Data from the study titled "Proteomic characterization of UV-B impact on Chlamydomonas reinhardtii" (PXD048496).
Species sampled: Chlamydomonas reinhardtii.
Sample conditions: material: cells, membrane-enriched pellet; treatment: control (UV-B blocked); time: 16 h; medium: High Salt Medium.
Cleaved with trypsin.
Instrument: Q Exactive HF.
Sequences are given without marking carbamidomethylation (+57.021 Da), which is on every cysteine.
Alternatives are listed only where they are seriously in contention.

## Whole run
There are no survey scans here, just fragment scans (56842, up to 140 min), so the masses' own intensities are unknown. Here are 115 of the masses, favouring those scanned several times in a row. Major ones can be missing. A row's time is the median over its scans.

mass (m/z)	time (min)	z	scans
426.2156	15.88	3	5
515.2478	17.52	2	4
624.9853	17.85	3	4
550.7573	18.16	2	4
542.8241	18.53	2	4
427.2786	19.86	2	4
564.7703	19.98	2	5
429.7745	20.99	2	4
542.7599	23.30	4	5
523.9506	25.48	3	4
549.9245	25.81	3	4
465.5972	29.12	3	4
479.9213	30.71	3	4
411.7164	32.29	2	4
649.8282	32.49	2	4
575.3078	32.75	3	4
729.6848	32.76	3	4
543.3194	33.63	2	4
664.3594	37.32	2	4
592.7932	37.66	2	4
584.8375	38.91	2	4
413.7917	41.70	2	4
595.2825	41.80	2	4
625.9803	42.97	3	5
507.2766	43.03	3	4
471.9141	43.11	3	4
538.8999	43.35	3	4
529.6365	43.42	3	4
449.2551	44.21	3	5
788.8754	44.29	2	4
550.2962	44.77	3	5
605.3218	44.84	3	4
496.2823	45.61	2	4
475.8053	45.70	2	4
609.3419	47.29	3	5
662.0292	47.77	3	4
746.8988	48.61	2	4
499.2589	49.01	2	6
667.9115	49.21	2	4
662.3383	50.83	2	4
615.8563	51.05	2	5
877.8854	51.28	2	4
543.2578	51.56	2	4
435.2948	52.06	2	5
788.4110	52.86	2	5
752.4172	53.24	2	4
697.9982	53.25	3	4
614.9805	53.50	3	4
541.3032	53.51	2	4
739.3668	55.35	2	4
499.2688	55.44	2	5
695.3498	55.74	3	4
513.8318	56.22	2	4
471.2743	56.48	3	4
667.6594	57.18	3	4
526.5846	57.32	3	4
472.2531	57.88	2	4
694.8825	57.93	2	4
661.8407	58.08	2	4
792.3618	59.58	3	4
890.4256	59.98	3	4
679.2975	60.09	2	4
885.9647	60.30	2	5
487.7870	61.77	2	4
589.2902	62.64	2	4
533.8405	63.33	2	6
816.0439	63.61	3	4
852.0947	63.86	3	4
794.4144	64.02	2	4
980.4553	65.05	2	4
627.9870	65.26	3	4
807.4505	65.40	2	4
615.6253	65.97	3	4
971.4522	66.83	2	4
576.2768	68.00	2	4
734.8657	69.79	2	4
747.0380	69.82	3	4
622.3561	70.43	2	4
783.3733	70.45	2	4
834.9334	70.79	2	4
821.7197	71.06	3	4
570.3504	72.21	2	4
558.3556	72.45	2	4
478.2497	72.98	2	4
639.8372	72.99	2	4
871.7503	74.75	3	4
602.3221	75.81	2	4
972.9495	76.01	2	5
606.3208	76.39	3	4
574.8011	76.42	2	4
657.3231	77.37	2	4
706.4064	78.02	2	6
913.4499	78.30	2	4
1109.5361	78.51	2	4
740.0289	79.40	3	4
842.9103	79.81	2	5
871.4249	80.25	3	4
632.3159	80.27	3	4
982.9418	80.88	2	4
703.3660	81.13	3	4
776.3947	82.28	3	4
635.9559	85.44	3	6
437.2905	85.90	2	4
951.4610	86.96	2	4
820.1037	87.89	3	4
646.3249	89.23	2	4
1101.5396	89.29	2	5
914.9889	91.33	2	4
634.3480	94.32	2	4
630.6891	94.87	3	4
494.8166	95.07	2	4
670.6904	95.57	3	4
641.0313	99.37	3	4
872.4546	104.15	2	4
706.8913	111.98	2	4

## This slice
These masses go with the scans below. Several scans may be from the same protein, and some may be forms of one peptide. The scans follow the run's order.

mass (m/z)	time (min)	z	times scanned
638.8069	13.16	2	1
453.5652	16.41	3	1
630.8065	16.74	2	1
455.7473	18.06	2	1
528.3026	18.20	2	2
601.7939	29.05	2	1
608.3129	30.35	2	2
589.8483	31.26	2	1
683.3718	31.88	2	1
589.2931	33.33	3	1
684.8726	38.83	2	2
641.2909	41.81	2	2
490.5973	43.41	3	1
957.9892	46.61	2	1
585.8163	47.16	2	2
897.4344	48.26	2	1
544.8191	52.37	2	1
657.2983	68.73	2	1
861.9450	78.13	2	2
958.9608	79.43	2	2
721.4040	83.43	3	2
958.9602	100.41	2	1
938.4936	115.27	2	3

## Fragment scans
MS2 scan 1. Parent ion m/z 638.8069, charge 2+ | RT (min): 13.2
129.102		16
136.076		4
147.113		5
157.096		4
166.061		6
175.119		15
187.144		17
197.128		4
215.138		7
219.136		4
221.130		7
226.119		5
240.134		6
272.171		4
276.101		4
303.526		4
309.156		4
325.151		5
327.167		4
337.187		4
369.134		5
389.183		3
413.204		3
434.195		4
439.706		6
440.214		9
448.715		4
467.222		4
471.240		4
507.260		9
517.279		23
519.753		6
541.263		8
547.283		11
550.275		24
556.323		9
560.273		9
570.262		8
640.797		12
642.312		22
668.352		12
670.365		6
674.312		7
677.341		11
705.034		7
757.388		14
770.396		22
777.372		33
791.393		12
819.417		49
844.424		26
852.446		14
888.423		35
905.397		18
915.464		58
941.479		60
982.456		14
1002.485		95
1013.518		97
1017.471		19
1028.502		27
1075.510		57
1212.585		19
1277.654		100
Fragment assignments:
- 147.113: y1
- 517.279: y4
- 888.423: y7
- 276.101: b2
- 389.183: b3
- 129.102: y1-H2O
- 440.214: b4-CH4SO
Call: M(ox)QIDQQPCLK - 90%
From: Guanine nucleotide-binding protein subunit beta-like protein (CHLRE_12g495650v5, A0A2K3D224)

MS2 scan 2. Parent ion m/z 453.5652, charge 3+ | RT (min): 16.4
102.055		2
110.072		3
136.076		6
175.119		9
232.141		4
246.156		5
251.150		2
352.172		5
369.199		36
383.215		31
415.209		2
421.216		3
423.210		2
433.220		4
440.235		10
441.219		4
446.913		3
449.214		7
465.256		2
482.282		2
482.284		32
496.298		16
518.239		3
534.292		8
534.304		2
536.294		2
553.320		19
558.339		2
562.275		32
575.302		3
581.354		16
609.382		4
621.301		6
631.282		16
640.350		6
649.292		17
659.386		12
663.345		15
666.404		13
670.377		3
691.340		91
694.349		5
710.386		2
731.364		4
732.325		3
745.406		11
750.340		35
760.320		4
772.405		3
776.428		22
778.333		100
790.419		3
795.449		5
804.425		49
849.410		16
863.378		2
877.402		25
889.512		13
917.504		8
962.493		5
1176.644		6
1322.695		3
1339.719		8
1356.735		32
Fragment assignments:
- 175.119: y1
- 232.141: y2
- 369.199: y3
- 482.284: y4
- 581.354: y5
- 710.386: y6
- 433.220: b3
- 649.292: b5
- 778.333: b6
- 877.402: b7
- 352.172: y3-NH3
- 465.256: y4-NH3
- 415.209: b3-H2O
- 631.282: b5-H2O
- 760.320: b6-H2O
- 621.301: a5
- 750.340: a6
- 849.410: a7
- 102.055: immonium E
- 110.072: immonium H
Call: (fo)-RFTESEVIHGR - 80%
From: Chlorophyll a-b binding protein, chloroplastic (Lhca1, Q05093), if the peptide is right

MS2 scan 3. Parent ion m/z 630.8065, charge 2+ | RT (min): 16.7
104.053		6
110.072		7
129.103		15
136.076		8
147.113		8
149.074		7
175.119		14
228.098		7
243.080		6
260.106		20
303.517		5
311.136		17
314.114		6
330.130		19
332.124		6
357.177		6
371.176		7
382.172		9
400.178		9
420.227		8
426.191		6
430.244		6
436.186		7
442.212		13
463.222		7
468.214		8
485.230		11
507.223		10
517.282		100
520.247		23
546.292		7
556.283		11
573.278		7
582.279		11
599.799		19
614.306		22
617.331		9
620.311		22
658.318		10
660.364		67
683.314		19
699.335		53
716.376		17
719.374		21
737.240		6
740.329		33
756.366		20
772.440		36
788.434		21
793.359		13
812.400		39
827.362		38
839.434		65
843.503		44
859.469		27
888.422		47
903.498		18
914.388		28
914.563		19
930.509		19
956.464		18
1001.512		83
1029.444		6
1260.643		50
Compared with scan 1, this peptide measures about 16.00 Da lighter. The peaks in common include scan 1's y1, y4 and y7. Shifted by that mass: that scan's b2 to 260.106.
Fragment assignments:
- 147.113: y1
- 420.227: y3
- 517.282: y4
- 888.422: y7
- 1001.512: y8
- 260.106: b2
- 129.103: y1-H2O
- 756.366: y6-NH3
- 556.283: y9-H2O++
- 243.080: b2-NH3
- 357.177: int. QID
- 371.176: int. PCL
- 104.053: immonium M
Call: MQIDQQPCLK - 99%
From: Guanine nucleotide-binding protein subunit beta-like protein (CHLRE_12g495650v5, A0A2K3D224)

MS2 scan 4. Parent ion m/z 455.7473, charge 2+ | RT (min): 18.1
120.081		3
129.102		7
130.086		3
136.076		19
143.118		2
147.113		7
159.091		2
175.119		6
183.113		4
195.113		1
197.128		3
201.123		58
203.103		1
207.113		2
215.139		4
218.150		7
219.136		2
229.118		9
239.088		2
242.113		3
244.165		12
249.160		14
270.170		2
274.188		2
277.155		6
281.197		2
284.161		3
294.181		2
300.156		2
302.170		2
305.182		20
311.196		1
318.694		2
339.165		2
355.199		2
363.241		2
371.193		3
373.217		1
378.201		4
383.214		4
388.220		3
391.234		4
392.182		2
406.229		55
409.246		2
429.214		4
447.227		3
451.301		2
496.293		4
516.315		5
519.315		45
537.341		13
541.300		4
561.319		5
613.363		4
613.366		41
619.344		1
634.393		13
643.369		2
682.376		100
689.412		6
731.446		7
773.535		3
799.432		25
Fragment assignments:
- 147.113: y1
- 218.150: y2
- 305.182: y3
- 406.229: y4
- 519.315: y5
- 682.376: y6
- 229.118: b2
- 392.182: b3
- 129.102: y1-H2O
- 130.086: y1-NH3
- 388.220: y4-H2O
- 201.123: a2
- 197.128: int. IT-H2O
- 215.139: int. IT
- 249.160: int. LY-CO
- 277.155: int. LY
- 284.161: int. ITS-H2O
- 302.170: int. ITS
- 378.201: int. YIT
- 136.076: immonium Y
Call: DLYITSAK - 99%
From: 40S ribosomal protein S7 (CHLRE_12g498900v5, A8JGI9)

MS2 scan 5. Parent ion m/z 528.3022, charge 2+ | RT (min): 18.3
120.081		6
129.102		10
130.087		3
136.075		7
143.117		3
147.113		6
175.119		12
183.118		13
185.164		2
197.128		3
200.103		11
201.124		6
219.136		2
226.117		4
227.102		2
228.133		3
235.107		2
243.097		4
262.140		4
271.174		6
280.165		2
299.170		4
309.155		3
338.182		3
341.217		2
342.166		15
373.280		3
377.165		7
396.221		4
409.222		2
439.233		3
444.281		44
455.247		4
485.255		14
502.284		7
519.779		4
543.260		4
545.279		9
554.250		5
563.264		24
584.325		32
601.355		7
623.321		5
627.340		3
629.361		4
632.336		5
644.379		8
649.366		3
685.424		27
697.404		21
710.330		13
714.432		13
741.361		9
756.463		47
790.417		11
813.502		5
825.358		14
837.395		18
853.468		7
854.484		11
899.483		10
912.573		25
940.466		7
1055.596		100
Fragment assignments:
- 175.119: y1
- 502.284: y4
- 601.355: y5
- 714.432: y6
- 813.502: y7
- 912.573: y8
- 243.097: b2
- 342.166: b3
- 455.247: b4
- 485.255: y4-NH3
- 584.325: y5-NH3
- 697.404: y6-NH3
- 519.779: precursor-NH3++
- 1055.596: precursor
Call: (fo)-DVVIVGNRR - 85%
From: 40S ribosomal protein S7 (CHLRE_12g498900v5, A8JGI9)

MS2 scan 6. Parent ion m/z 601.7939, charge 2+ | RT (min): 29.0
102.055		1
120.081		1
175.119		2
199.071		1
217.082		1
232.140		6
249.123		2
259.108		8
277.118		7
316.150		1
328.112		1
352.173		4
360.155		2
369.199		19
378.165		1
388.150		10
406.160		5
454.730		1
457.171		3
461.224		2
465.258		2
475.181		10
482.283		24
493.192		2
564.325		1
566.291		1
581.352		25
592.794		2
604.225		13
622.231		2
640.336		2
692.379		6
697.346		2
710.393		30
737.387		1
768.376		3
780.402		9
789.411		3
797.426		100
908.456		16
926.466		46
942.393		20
Fragment assignments:
- 175.119: y1
- 232.140: y2
- 369.199: y3
- 482.283: y4
- 581.352: y5
- 710.393: y6
- 797.426: y7
- 926.466: y8
- 277.118: b2
- 406.160: b3
- 493.192: b4
- 622.231: b5
- 352.173: y3-NH3
- 465.258: y4-NH3
- 564.325: y5-NH3
- 692.379: y6-H2O
- 780.402: y7-NH3
- 908.456: y8-H2O
- 454.730: y8-H2O++
- 259.108: b2-H2O
- 388.150: b3-H2O
- 475.181: b4-H2O
- 604.225: b5-H2O
- 249.123: a2
- 378.165: a3
- 199.071: int. ES-H2O
- 217.082: int. ES
- 316.150: int. SEV
- 102.055: immonium E
- 120.081: immonium F
Call: (fo)-FTESEVIHGR - 90%
From: Chlorophyll a-b binding protein, chloroplastic (Lhca1, Q05093)

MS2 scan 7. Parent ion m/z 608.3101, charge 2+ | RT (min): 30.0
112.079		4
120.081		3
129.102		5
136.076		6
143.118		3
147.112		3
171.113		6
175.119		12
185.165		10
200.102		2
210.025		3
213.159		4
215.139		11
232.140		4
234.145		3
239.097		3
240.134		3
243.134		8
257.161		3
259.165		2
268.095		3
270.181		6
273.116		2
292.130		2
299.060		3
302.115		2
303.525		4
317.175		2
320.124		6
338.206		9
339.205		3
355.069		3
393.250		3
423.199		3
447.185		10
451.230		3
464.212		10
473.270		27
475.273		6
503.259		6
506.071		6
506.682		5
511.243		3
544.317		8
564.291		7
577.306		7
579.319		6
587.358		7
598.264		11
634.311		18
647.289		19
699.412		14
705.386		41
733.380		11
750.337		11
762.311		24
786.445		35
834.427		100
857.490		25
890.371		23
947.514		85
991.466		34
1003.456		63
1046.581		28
Fragment assignments:
- 175.119: y1
- 232.140: y2
- 647.289: y5
- 762.311: y6
- 890.371: y7
- 1003.456: y8
- 213.159: b2
- 185.165: a2
Call: IVLQDWNDGR - 99%
From: CP-type G domain-containing protein (CHLRE_12g533050v5, A0A2K3D4Y7)

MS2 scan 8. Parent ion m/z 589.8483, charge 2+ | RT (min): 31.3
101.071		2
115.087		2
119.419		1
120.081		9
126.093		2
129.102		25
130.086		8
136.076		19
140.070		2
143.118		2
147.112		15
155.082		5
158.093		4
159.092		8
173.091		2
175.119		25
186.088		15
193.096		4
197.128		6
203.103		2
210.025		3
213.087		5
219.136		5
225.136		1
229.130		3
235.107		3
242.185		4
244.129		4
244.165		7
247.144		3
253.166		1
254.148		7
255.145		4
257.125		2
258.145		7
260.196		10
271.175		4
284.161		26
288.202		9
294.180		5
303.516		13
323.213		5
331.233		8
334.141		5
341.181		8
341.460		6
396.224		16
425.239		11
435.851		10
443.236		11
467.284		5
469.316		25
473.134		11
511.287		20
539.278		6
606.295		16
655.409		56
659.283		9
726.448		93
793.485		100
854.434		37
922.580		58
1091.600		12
Fragment assignments:
- 147.112: y1
- 260.196: y2
- 655.409: y6
- 726.448: y7
- 922.580: y9
- 186.088: b3
- 257.125: b4
- 129.102: y1-H2O
- 130.086: y1-NH3
- 242.185: y2-H2O
- 101.071: a2
- 158.093: a3
- 229.130: a4
- 396.224: int. PANL
Call: GAGAPVAPANLLK - 99%
From: RRM domain-containing protein (CHLRE_12g499750v5, A0A2K3D3A9)

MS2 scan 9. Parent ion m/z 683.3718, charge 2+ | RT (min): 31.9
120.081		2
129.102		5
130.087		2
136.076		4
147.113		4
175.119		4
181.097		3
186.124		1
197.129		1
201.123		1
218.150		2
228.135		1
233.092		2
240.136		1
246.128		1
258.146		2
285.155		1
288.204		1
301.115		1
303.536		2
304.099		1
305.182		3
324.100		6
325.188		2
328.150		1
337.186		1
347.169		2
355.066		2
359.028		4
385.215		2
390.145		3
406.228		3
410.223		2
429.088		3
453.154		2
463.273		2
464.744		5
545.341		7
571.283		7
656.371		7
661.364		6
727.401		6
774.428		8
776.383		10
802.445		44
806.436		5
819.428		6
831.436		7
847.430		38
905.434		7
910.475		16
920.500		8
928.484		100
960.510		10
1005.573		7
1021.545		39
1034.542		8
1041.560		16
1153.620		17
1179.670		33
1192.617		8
Relative to scan 4, this peptide measures about 455.25 Da heavier. Shared peaks include scan 4's y1, y2, y3 and y4. Moved by the same mass: scan 4's b3 to 847.430 (b7 here).
Fragment assignments:
- 147.113: y1
- 218.150: y2
- 305.182: y3
- 406.228: y4
- 1179.670: y10
- 571.283: b5
- 847.430: b7
- 960.510: b8
- 129.102: y1-H2O
- 130.087: y1-NH3
- 201.123: y2-NH3
- 136.076: immonium Y
Call: ADLRDLYITSAK - 99%
From: 40S ribosomal protein S7 (CHLRE_12g498900v5, A8JGI9)

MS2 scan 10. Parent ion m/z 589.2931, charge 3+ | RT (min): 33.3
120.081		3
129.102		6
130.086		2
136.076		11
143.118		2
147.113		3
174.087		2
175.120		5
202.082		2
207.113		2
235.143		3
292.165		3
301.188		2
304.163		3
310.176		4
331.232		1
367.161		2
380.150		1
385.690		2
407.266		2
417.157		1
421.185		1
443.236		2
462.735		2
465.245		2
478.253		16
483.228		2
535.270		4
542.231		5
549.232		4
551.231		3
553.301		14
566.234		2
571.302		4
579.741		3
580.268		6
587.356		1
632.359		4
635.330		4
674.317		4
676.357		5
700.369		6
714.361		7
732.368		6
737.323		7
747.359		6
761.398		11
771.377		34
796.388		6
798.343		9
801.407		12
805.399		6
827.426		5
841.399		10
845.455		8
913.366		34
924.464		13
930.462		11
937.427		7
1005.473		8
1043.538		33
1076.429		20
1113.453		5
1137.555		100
Fragment assignments:
- 147.113: y1
- 310.176: y2
- 553.301: y5
- 700.369: y6
- 801.407: y7
- 930.462: y8
- 1043.538: y9
- 732.368: y12++
- 202.082: b2
- 483.228: b8++
- 129.102: y1-H2O
- 130.086: y1-NH3
- 292.165: y2-H2O
- 174.087: a2
- 120.081: immonium F
- 136.076: immonium Y
Call: NSTEYKLETFGSVYK - 99%
From: 40S ribosomal protein S7 (CHLRE_12g498900v5, A8JGI9)

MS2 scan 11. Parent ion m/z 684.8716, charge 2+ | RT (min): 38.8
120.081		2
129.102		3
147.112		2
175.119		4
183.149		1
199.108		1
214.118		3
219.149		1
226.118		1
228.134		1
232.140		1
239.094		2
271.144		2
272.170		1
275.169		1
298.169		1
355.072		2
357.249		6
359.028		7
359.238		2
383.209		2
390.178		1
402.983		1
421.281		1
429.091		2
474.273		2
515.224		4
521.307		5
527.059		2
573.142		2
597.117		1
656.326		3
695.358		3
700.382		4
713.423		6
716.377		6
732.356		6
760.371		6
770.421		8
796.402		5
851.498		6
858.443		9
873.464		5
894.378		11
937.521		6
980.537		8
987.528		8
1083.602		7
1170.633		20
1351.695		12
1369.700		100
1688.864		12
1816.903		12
Fragment assignments:
- 147.112: y1
- 357.249: y3
- 713.423: y7
- 1170.633: y11
- 199.108: b2
- 656.326: b6
- 129.102: y1-H2O
Call: TPTDQIGDLAPLK - 90%
From: aspartate kinase (CHLRE_10g458500v5, A0A2K3DBP3)

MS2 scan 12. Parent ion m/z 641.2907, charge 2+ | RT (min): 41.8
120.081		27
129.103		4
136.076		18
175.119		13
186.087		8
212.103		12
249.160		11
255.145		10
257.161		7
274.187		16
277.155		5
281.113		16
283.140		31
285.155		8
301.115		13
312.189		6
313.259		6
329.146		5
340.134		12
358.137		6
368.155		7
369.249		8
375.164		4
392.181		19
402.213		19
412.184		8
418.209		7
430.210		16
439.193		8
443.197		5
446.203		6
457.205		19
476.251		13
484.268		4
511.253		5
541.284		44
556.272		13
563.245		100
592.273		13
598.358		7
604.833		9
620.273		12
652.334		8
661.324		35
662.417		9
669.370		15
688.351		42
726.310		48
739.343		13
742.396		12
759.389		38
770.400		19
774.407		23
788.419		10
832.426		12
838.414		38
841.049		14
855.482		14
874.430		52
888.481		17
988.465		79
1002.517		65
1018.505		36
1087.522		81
Fragment assignments:
- 281.113: y2
- 563.245: y6
- 726.310: y7
- 301.115: b4
- 358.137: b5
- 457.205: b6
- 556.272: b7
- 439.193: b6-H2O
- 186.087: int. AGG
- 212.103: int. PGG
- 283.140: int. PGGA
- 285.155: int. AGGV
- 375.164: int. YPGG
- 430.210: int. PGGAF
- 120.081: immonium F
- 136.076: immonium Y
Call: GDAGGVVYPGGAFD - 90%
From: Chlorophyll a-b binding protein, chloroplastic (Lhca1, Q05093)

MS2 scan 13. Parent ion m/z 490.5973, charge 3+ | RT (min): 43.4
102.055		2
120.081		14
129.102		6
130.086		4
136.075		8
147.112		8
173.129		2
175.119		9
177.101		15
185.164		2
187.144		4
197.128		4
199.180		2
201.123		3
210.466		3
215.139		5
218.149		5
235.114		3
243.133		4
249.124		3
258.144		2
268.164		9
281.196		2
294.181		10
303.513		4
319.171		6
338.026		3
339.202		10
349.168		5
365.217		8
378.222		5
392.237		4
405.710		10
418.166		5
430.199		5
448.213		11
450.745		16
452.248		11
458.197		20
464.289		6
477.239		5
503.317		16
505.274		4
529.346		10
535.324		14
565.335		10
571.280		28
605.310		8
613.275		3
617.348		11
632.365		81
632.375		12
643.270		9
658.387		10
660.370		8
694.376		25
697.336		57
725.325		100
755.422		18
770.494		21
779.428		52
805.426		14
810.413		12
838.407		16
Fragment assignments:
- 147.112: y1
- 294.181: y2
- 365.217: y3
- 464.289: y4
- 535.324: y5
- 268.164: y5++
- 632.375: y6
- 725.325: b5
- 838.407: b6
- 129.102: y1-H2O
- 130.086: y1-NH3
- 810.413: a6
- 339.202: int. PAVA
- 102.055: immonium E
- 120.081: immonium F
- 136.075: immonium Y
Call: YFREELPAVAFK - 99%
From: CP-type G domain-containing protein (CHLRE_12g533050v5, A0A2K3D4Y7)

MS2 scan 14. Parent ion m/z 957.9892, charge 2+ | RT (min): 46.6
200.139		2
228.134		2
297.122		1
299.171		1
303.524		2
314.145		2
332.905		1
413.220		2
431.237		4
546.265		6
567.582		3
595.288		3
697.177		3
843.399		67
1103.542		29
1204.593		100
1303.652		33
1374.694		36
Fragment assignments:
- 431.237: y4
- 546.265: y5
- 843.399: y8
- 1103.542: y10
- 1204.593: y11
- 1303.652: y12
- 1374.694: y13
- 228.134: b2
- 299.171: b3
- 413.220: b4
- 595.288: b6-NH3
- 200.139: a2
- 314.145: int. ANQ
Call: NIANQAVTFIPAEDQAGR - 99%
From: Uncharacterized protein (CHLRE_06g261750v5, A0A2K3DMS8)

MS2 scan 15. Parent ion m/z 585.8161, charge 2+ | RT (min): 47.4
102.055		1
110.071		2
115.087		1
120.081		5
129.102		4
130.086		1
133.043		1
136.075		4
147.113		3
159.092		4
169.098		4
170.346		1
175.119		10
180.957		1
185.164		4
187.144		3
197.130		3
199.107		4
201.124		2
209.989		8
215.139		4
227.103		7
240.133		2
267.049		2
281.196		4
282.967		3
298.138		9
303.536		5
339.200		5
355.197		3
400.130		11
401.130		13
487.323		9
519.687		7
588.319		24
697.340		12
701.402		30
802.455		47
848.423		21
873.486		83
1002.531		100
Fragment assignments:
- 175.119: y1
- 588.319: y5
- 701.402: y6
- 802.455: y7
- 873.486: y8
- 1002.531: y9
- 169.098: b2
- 298.138: b3
- 697.340: b8
- 187.144: int. TL-CO
- 199.107: int. PE-CO
- 215.139: int. TL
- 227.103: int. PE
- 102.055: immonium E
- 159.092: immonium W
Call: APEATLGGLWR - 99%
From: Guanine nucleotide-binding protein subunit beta-like protein (CHLRE_12g495650v5, A0A2K3D224)

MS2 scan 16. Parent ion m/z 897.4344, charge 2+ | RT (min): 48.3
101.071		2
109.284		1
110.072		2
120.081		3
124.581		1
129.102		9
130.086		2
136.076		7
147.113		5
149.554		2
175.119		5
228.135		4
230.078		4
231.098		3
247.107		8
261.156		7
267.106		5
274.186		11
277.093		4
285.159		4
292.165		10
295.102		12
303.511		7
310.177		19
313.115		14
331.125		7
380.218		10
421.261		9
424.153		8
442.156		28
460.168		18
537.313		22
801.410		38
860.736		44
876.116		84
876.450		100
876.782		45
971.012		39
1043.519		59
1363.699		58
Fragment assignments:
- 147.113: y1
- 310.177: y2
- 801.410: y7
- 230.078: b2
- 331.125: b3
- 460.168: b4
- 129.102: y1-H2O
- 130.086: y1-NH3
- 292.165: y2-H2O
- 313.115: b3-H2O
- 442.156: b4-H2O
- 120.081: immonium F
- 136.076: immonium Y
Call: (fo)-NSTEYKLETFGSVYK - 40%
From: 40S ribosomal protein S7 (CHLRE_12g498900v5, A8JGI9), if the peptide is right

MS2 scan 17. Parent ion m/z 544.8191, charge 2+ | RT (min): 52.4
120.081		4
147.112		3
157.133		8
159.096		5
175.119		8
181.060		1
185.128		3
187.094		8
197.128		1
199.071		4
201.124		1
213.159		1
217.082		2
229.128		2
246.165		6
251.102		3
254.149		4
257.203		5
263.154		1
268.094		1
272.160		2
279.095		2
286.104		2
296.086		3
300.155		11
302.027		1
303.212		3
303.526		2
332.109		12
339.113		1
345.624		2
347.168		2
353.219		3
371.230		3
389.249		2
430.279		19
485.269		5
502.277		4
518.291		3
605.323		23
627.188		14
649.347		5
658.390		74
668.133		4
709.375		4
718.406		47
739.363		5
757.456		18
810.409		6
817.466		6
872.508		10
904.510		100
Fragment assignments:
- 175.119: y1
- 389.249: y3
- 518.291: y4
- 605.323: y5
- 718.406: y6
- 817.466: y7
- 904.510: y8
- 185.128: b2
- 272.160: b3
- 371.230: b4
- 254.149: b3-H2O
- 353.219: b4-H2O
- 157.133: a2
- 199.071: int. SE-H2O
- 201.124: int. IS
- 213.159: int. VL
- 217.082: int. SE
Call: AISVLSELTR - 99%
From: Uncharacterized protein (CHLRE_06g261750v5, A0A2K3DMS8)

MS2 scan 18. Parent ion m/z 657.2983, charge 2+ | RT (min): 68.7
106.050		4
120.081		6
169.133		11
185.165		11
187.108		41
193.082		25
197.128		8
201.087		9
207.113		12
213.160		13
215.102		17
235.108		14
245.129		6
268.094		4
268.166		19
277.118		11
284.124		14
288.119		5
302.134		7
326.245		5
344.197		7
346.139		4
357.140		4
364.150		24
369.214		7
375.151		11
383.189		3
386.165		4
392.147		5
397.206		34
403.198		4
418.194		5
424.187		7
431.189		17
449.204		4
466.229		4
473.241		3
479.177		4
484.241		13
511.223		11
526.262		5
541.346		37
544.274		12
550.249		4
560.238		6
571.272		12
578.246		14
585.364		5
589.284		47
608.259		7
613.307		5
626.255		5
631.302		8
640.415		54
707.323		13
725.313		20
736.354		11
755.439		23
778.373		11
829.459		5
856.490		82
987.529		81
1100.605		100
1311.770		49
Fragment assignments:
- 106.050: y1
- 193.082: y2
- 589.284: y6
- 736.354: y7
- 215.102: b2
- 302.134: b3
- 449.204: b4
- 578.246: b5
- 725.313: b6
- 375.151: y4-H2O
- 571.272: y6-H2O
- 284.124: b3-H2O
- 431.189: b4-H2O
- 560.238: b5-H2O
- 187.108: a2
- 550.249: a5
- 268.166: int. PVA
- 288.119: int. AES
- 344.197: int. FPV
- 346.139: int. SFE-H2O
- 364.150: int. SFE
- 397.206: int. PVAE
- 424.187: int. FEF
- 473.241: int. EFPV
- 484.241: int. PVAES
- 120.081: immonium F
Call: DVSFEFPVAESS - 99%
From: 40S ribosomal protein S7 (CHLRE_12g498900v5, A8JGI9)

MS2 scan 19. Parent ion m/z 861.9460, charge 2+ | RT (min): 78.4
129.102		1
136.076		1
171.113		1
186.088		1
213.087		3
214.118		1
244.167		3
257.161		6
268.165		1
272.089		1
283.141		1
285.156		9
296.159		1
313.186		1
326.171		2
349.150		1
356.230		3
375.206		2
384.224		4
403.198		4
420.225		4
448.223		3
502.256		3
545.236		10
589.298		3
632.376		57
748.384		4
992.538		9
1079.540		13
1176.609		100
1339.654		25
Fragment assignments:
- 632.376: y6
- 1079.540: y11
- 1176.609: y12
- 1339.654: y13
- 186.088: b3
- 285.156: b4
- 384.224: b5
- 129.102: y1-H2O
- 257.161: a4
- 356.230: a5
- 171.113: int. LG
- 213.087: int. DP
- 214.118: int. GGV
- 268.165: int. PLG
- 283.141: int. PGGA
- 313.186: int. GGVV
- 326.171: int. DPL
- 545.236: int. PGGAFD
- 136.076: immonium Y
Call: AGGVVYPGGAFDPLGFAK - 90%
From: Chlorophyll a-b binding protein, chloroplastic (Lhca1, Q05093)

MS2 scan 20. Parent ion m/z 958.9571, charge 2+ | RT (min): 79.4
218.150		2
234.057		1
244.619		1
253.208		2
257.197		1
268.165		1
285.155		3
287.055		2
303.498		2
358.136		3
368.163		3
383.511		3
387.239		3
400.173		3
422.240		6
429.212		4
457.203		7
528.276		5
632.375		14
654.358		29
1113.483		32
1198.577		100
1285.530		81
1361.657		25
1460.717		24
Fragment assignments:
- 218.150: y2
- 422.240: y4
- 632.375: y6
- 1198.577: y12
- 1361.657: y13
- 1460.717: y14
- 358.136: b5
- 457.203: b6
- 429.212: a6
- 268.165: int. PLG
- 285.155: int. AGGV
Call: GDAGGVVYPGGAFDPLGFAK with a sodium ion in place of a proton (+21.982 Da) (unlocalised) - 40%
From: Chlorophyll a-b binding protein, chloroplastic (Lhca1, Q05093), if the peptide is right

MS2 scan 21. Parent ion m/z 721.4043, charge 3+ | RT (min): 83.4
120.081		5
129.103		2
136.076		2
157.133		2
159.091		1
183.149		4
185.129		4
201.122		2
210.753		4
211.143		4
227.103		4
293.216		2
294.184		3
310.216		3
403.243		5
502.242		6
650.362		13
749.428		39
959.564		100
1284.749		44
Fragment assignments:
- 650.362: y6
- 749.428: y7
- 959.564: y9
- 1284.749: y12
- 185.129: b2
- 157.133: a2
- 183.149: int. PI-CO
- 201.122: int. VT
- 211.143: int. PI
- 227.103: int. PE
- 120.081: immonium F
Call: ALAPAPGTAQPEVPIVTGFLGR - 60%
From: aspartate kinase (CHLRE_10g458500v5, A0A2K3DBP3), if the peptide is right

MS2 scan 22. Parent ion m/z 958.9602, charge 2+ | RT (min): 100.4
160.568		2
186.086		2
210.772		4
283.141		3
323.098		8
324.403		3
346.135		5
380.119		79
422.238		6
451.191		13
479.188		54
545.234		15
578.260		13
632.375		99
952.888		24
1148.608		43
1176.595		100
Fragment assignments:
- 422.238: y4
- 632.375: y6
- 1176.595: y12
- 323.098: b4
- 380.119: b5
- 479.188: b6
- 578.260: b7
- 451.191: a6
- 186.086: int. AGG
- 283.141: int. PGGA
- 545.234: int. PGGAFD
Call: GDAGGVVYPGGAFDPLGFAK with a sodium ion in place of a proton (+21.982 Da) (unlocalised) - 40%
From: Chlorophyll a-b binding protein, chloroplastic (Lhca1, Q05093), if the peptide is right

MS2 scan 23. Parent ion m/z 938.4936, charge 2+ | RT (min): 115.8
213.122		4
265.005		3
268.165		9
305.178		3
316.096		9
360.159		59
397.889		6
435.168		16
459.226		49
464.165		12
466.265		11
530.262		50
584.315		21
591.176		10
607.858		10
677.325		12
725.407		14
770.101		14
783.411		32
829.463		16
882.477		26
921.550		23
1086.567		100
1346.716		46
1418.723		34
Fragment assignments:
- 305.178: y3
- 584.315: y6
- 783.411: y8
- 882.477: y9
- 1086.567: y11
- 1346.716: y13
- 213.122: b2
- 360.159: b3
- 459.226: b4
- 530.262: b5
- 677.325: b6
- 466.265: b5-CH4SO
Call: (fo)-LAM(ox)VAFLGFVAQHAATGK - 90%
From: Chlorophyll a-b binding protein, chloroplastic (Lhca1, Q05093)

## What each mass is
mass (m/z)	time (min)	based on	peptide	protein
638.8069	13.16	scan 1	M(ox)QIDQQPCLK	Guanine nucleotide-binding protein subunit beta-like protein (A0A2K3D224)
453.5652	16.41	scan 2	(fo)-RFTESEVIHGR (uncertain)	Lhca1, if the peptide is right
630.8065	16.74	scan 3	MQIDQQPCLK	Guanine nucleotide-binding protein subunit beta-like protein (A0A2K3D224)
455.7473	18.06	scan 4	DLYITSAK	40S ribosomal protein S7 (A8JGI9)
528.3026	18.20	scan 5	(fo)-DVVIVGNRR	40S ribosomal protein S7 (A8JGI9)
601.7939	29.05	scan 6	(fo)-FTESEVIHGR	Lhca1
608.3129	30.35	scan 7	IVLQDWNDGR	CP-type G domain-containing protein (A0A2K3D4Y7)
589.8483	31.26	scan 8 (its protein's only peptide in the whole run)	GAGAPVAPANLLK	RRM domain-containing protein (A0A2K3D3A9) (rests on one peptide)
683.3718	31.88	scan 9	ADLRDLYITSAK	40S ribosomal protein S7 (A8JGI9)
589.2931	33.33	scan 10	NSTEYKLETFGSVYK	40S ribosomal protein S7 (A8JGI9)
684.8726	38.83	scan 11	TPTDQIGDLAPLK	aspartate kinase (A0A2K3DBP3)
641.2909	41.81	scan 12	GDAGGVVYPGGAFD	Lhca1
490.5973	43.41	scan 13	YFREELPAVAFK	CP-type G domain-containing protein (A0A2K3D4Y7)
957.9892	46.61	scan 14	NIANQAVTFIPAEDQAGR	Uncharacterized protein (A0A2K3DMS8)
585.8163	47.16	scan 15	APEATLGGLWR	Guanine nucleotide-binding protein subunit beta-like protein (A0A2K3D224)
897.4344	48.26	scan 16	(fo)-NSTEYKLETFGSVYK (only a guess)	40S ribosomal protein S7 (A8JGI9), if the peptide is right
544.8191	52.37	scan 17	AISVLSELTR	Uncharacterized protein (A0A2K3DMS8)
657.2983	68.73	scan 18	DVSFEFPVAESS	40S ribosomal protein S7 (A8JGI9)
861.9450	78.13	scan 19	AGGVVYPGGAFDPLGFAK	Lhca1
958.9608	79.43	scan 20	GDAGGVVYPGGAFDPLGFAK plus a sodium ion in place of a proton (+21.982 Da), site not determined (only a guess)	Lhca1, if the peptide is right
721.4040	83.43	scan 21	ALAPAPGTAQPEVPIVTGFLGR (uncertain)	aspartate kinase (A0A2K3DBP3), if the peptide is right
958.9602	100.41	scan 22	GDAGGVVYPGGAFDPLGFAK plus a sodium ion in place of a proton (+21.982 Da), site not determined (only a guess)	Lhca1, if the peptide is right
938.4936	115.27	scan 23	(fo)-LAM(ox)VAFLGFVAQHAATGK	Lhca1

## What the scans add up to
- Scans 1, 3 and 15: 2 peptides of Guanine nucleotide-binding protein subunit beta-like protein (CHLRE_12g495650v5, A0A2K3D224). These scans cover residues 251-261 and 610-619 of its 700 residues.
- Scans 4, 5, 9, 10 and 18: 5 peptides of 40S ribosomal protein S7 (CHLRE_12g498900v5, A8JGI9). These scans cover residues 40-51, 94-102, 163-177 and 183-194 of its 194 residues. Scan 16 may belong here too.
- Scans 6, 12, 19 and 23: 4 peptides of Chlorophyll a-b binding protein, chloroplastic (Lhca1, Q05093). These scans cover residues 74-83, 146-165 and 183-200 of its 228 residues. Scans 2, 20 and 22 may belong here too.
- Scans 7 and 13: 2 peptides of CP-type G domain-containing protein (CHLRE_12g533050v5, A0A2K3D4Y7). These scans cover residues 213-224 and 433-442 of its 676 residues.
- Scans 14 and 17: 2 peptides of Uncharacterized protein (CHLRE_06g261750v5, A0A2K3DMS8). These scans cover residues 177-194 and 247-256 of its 668 residues.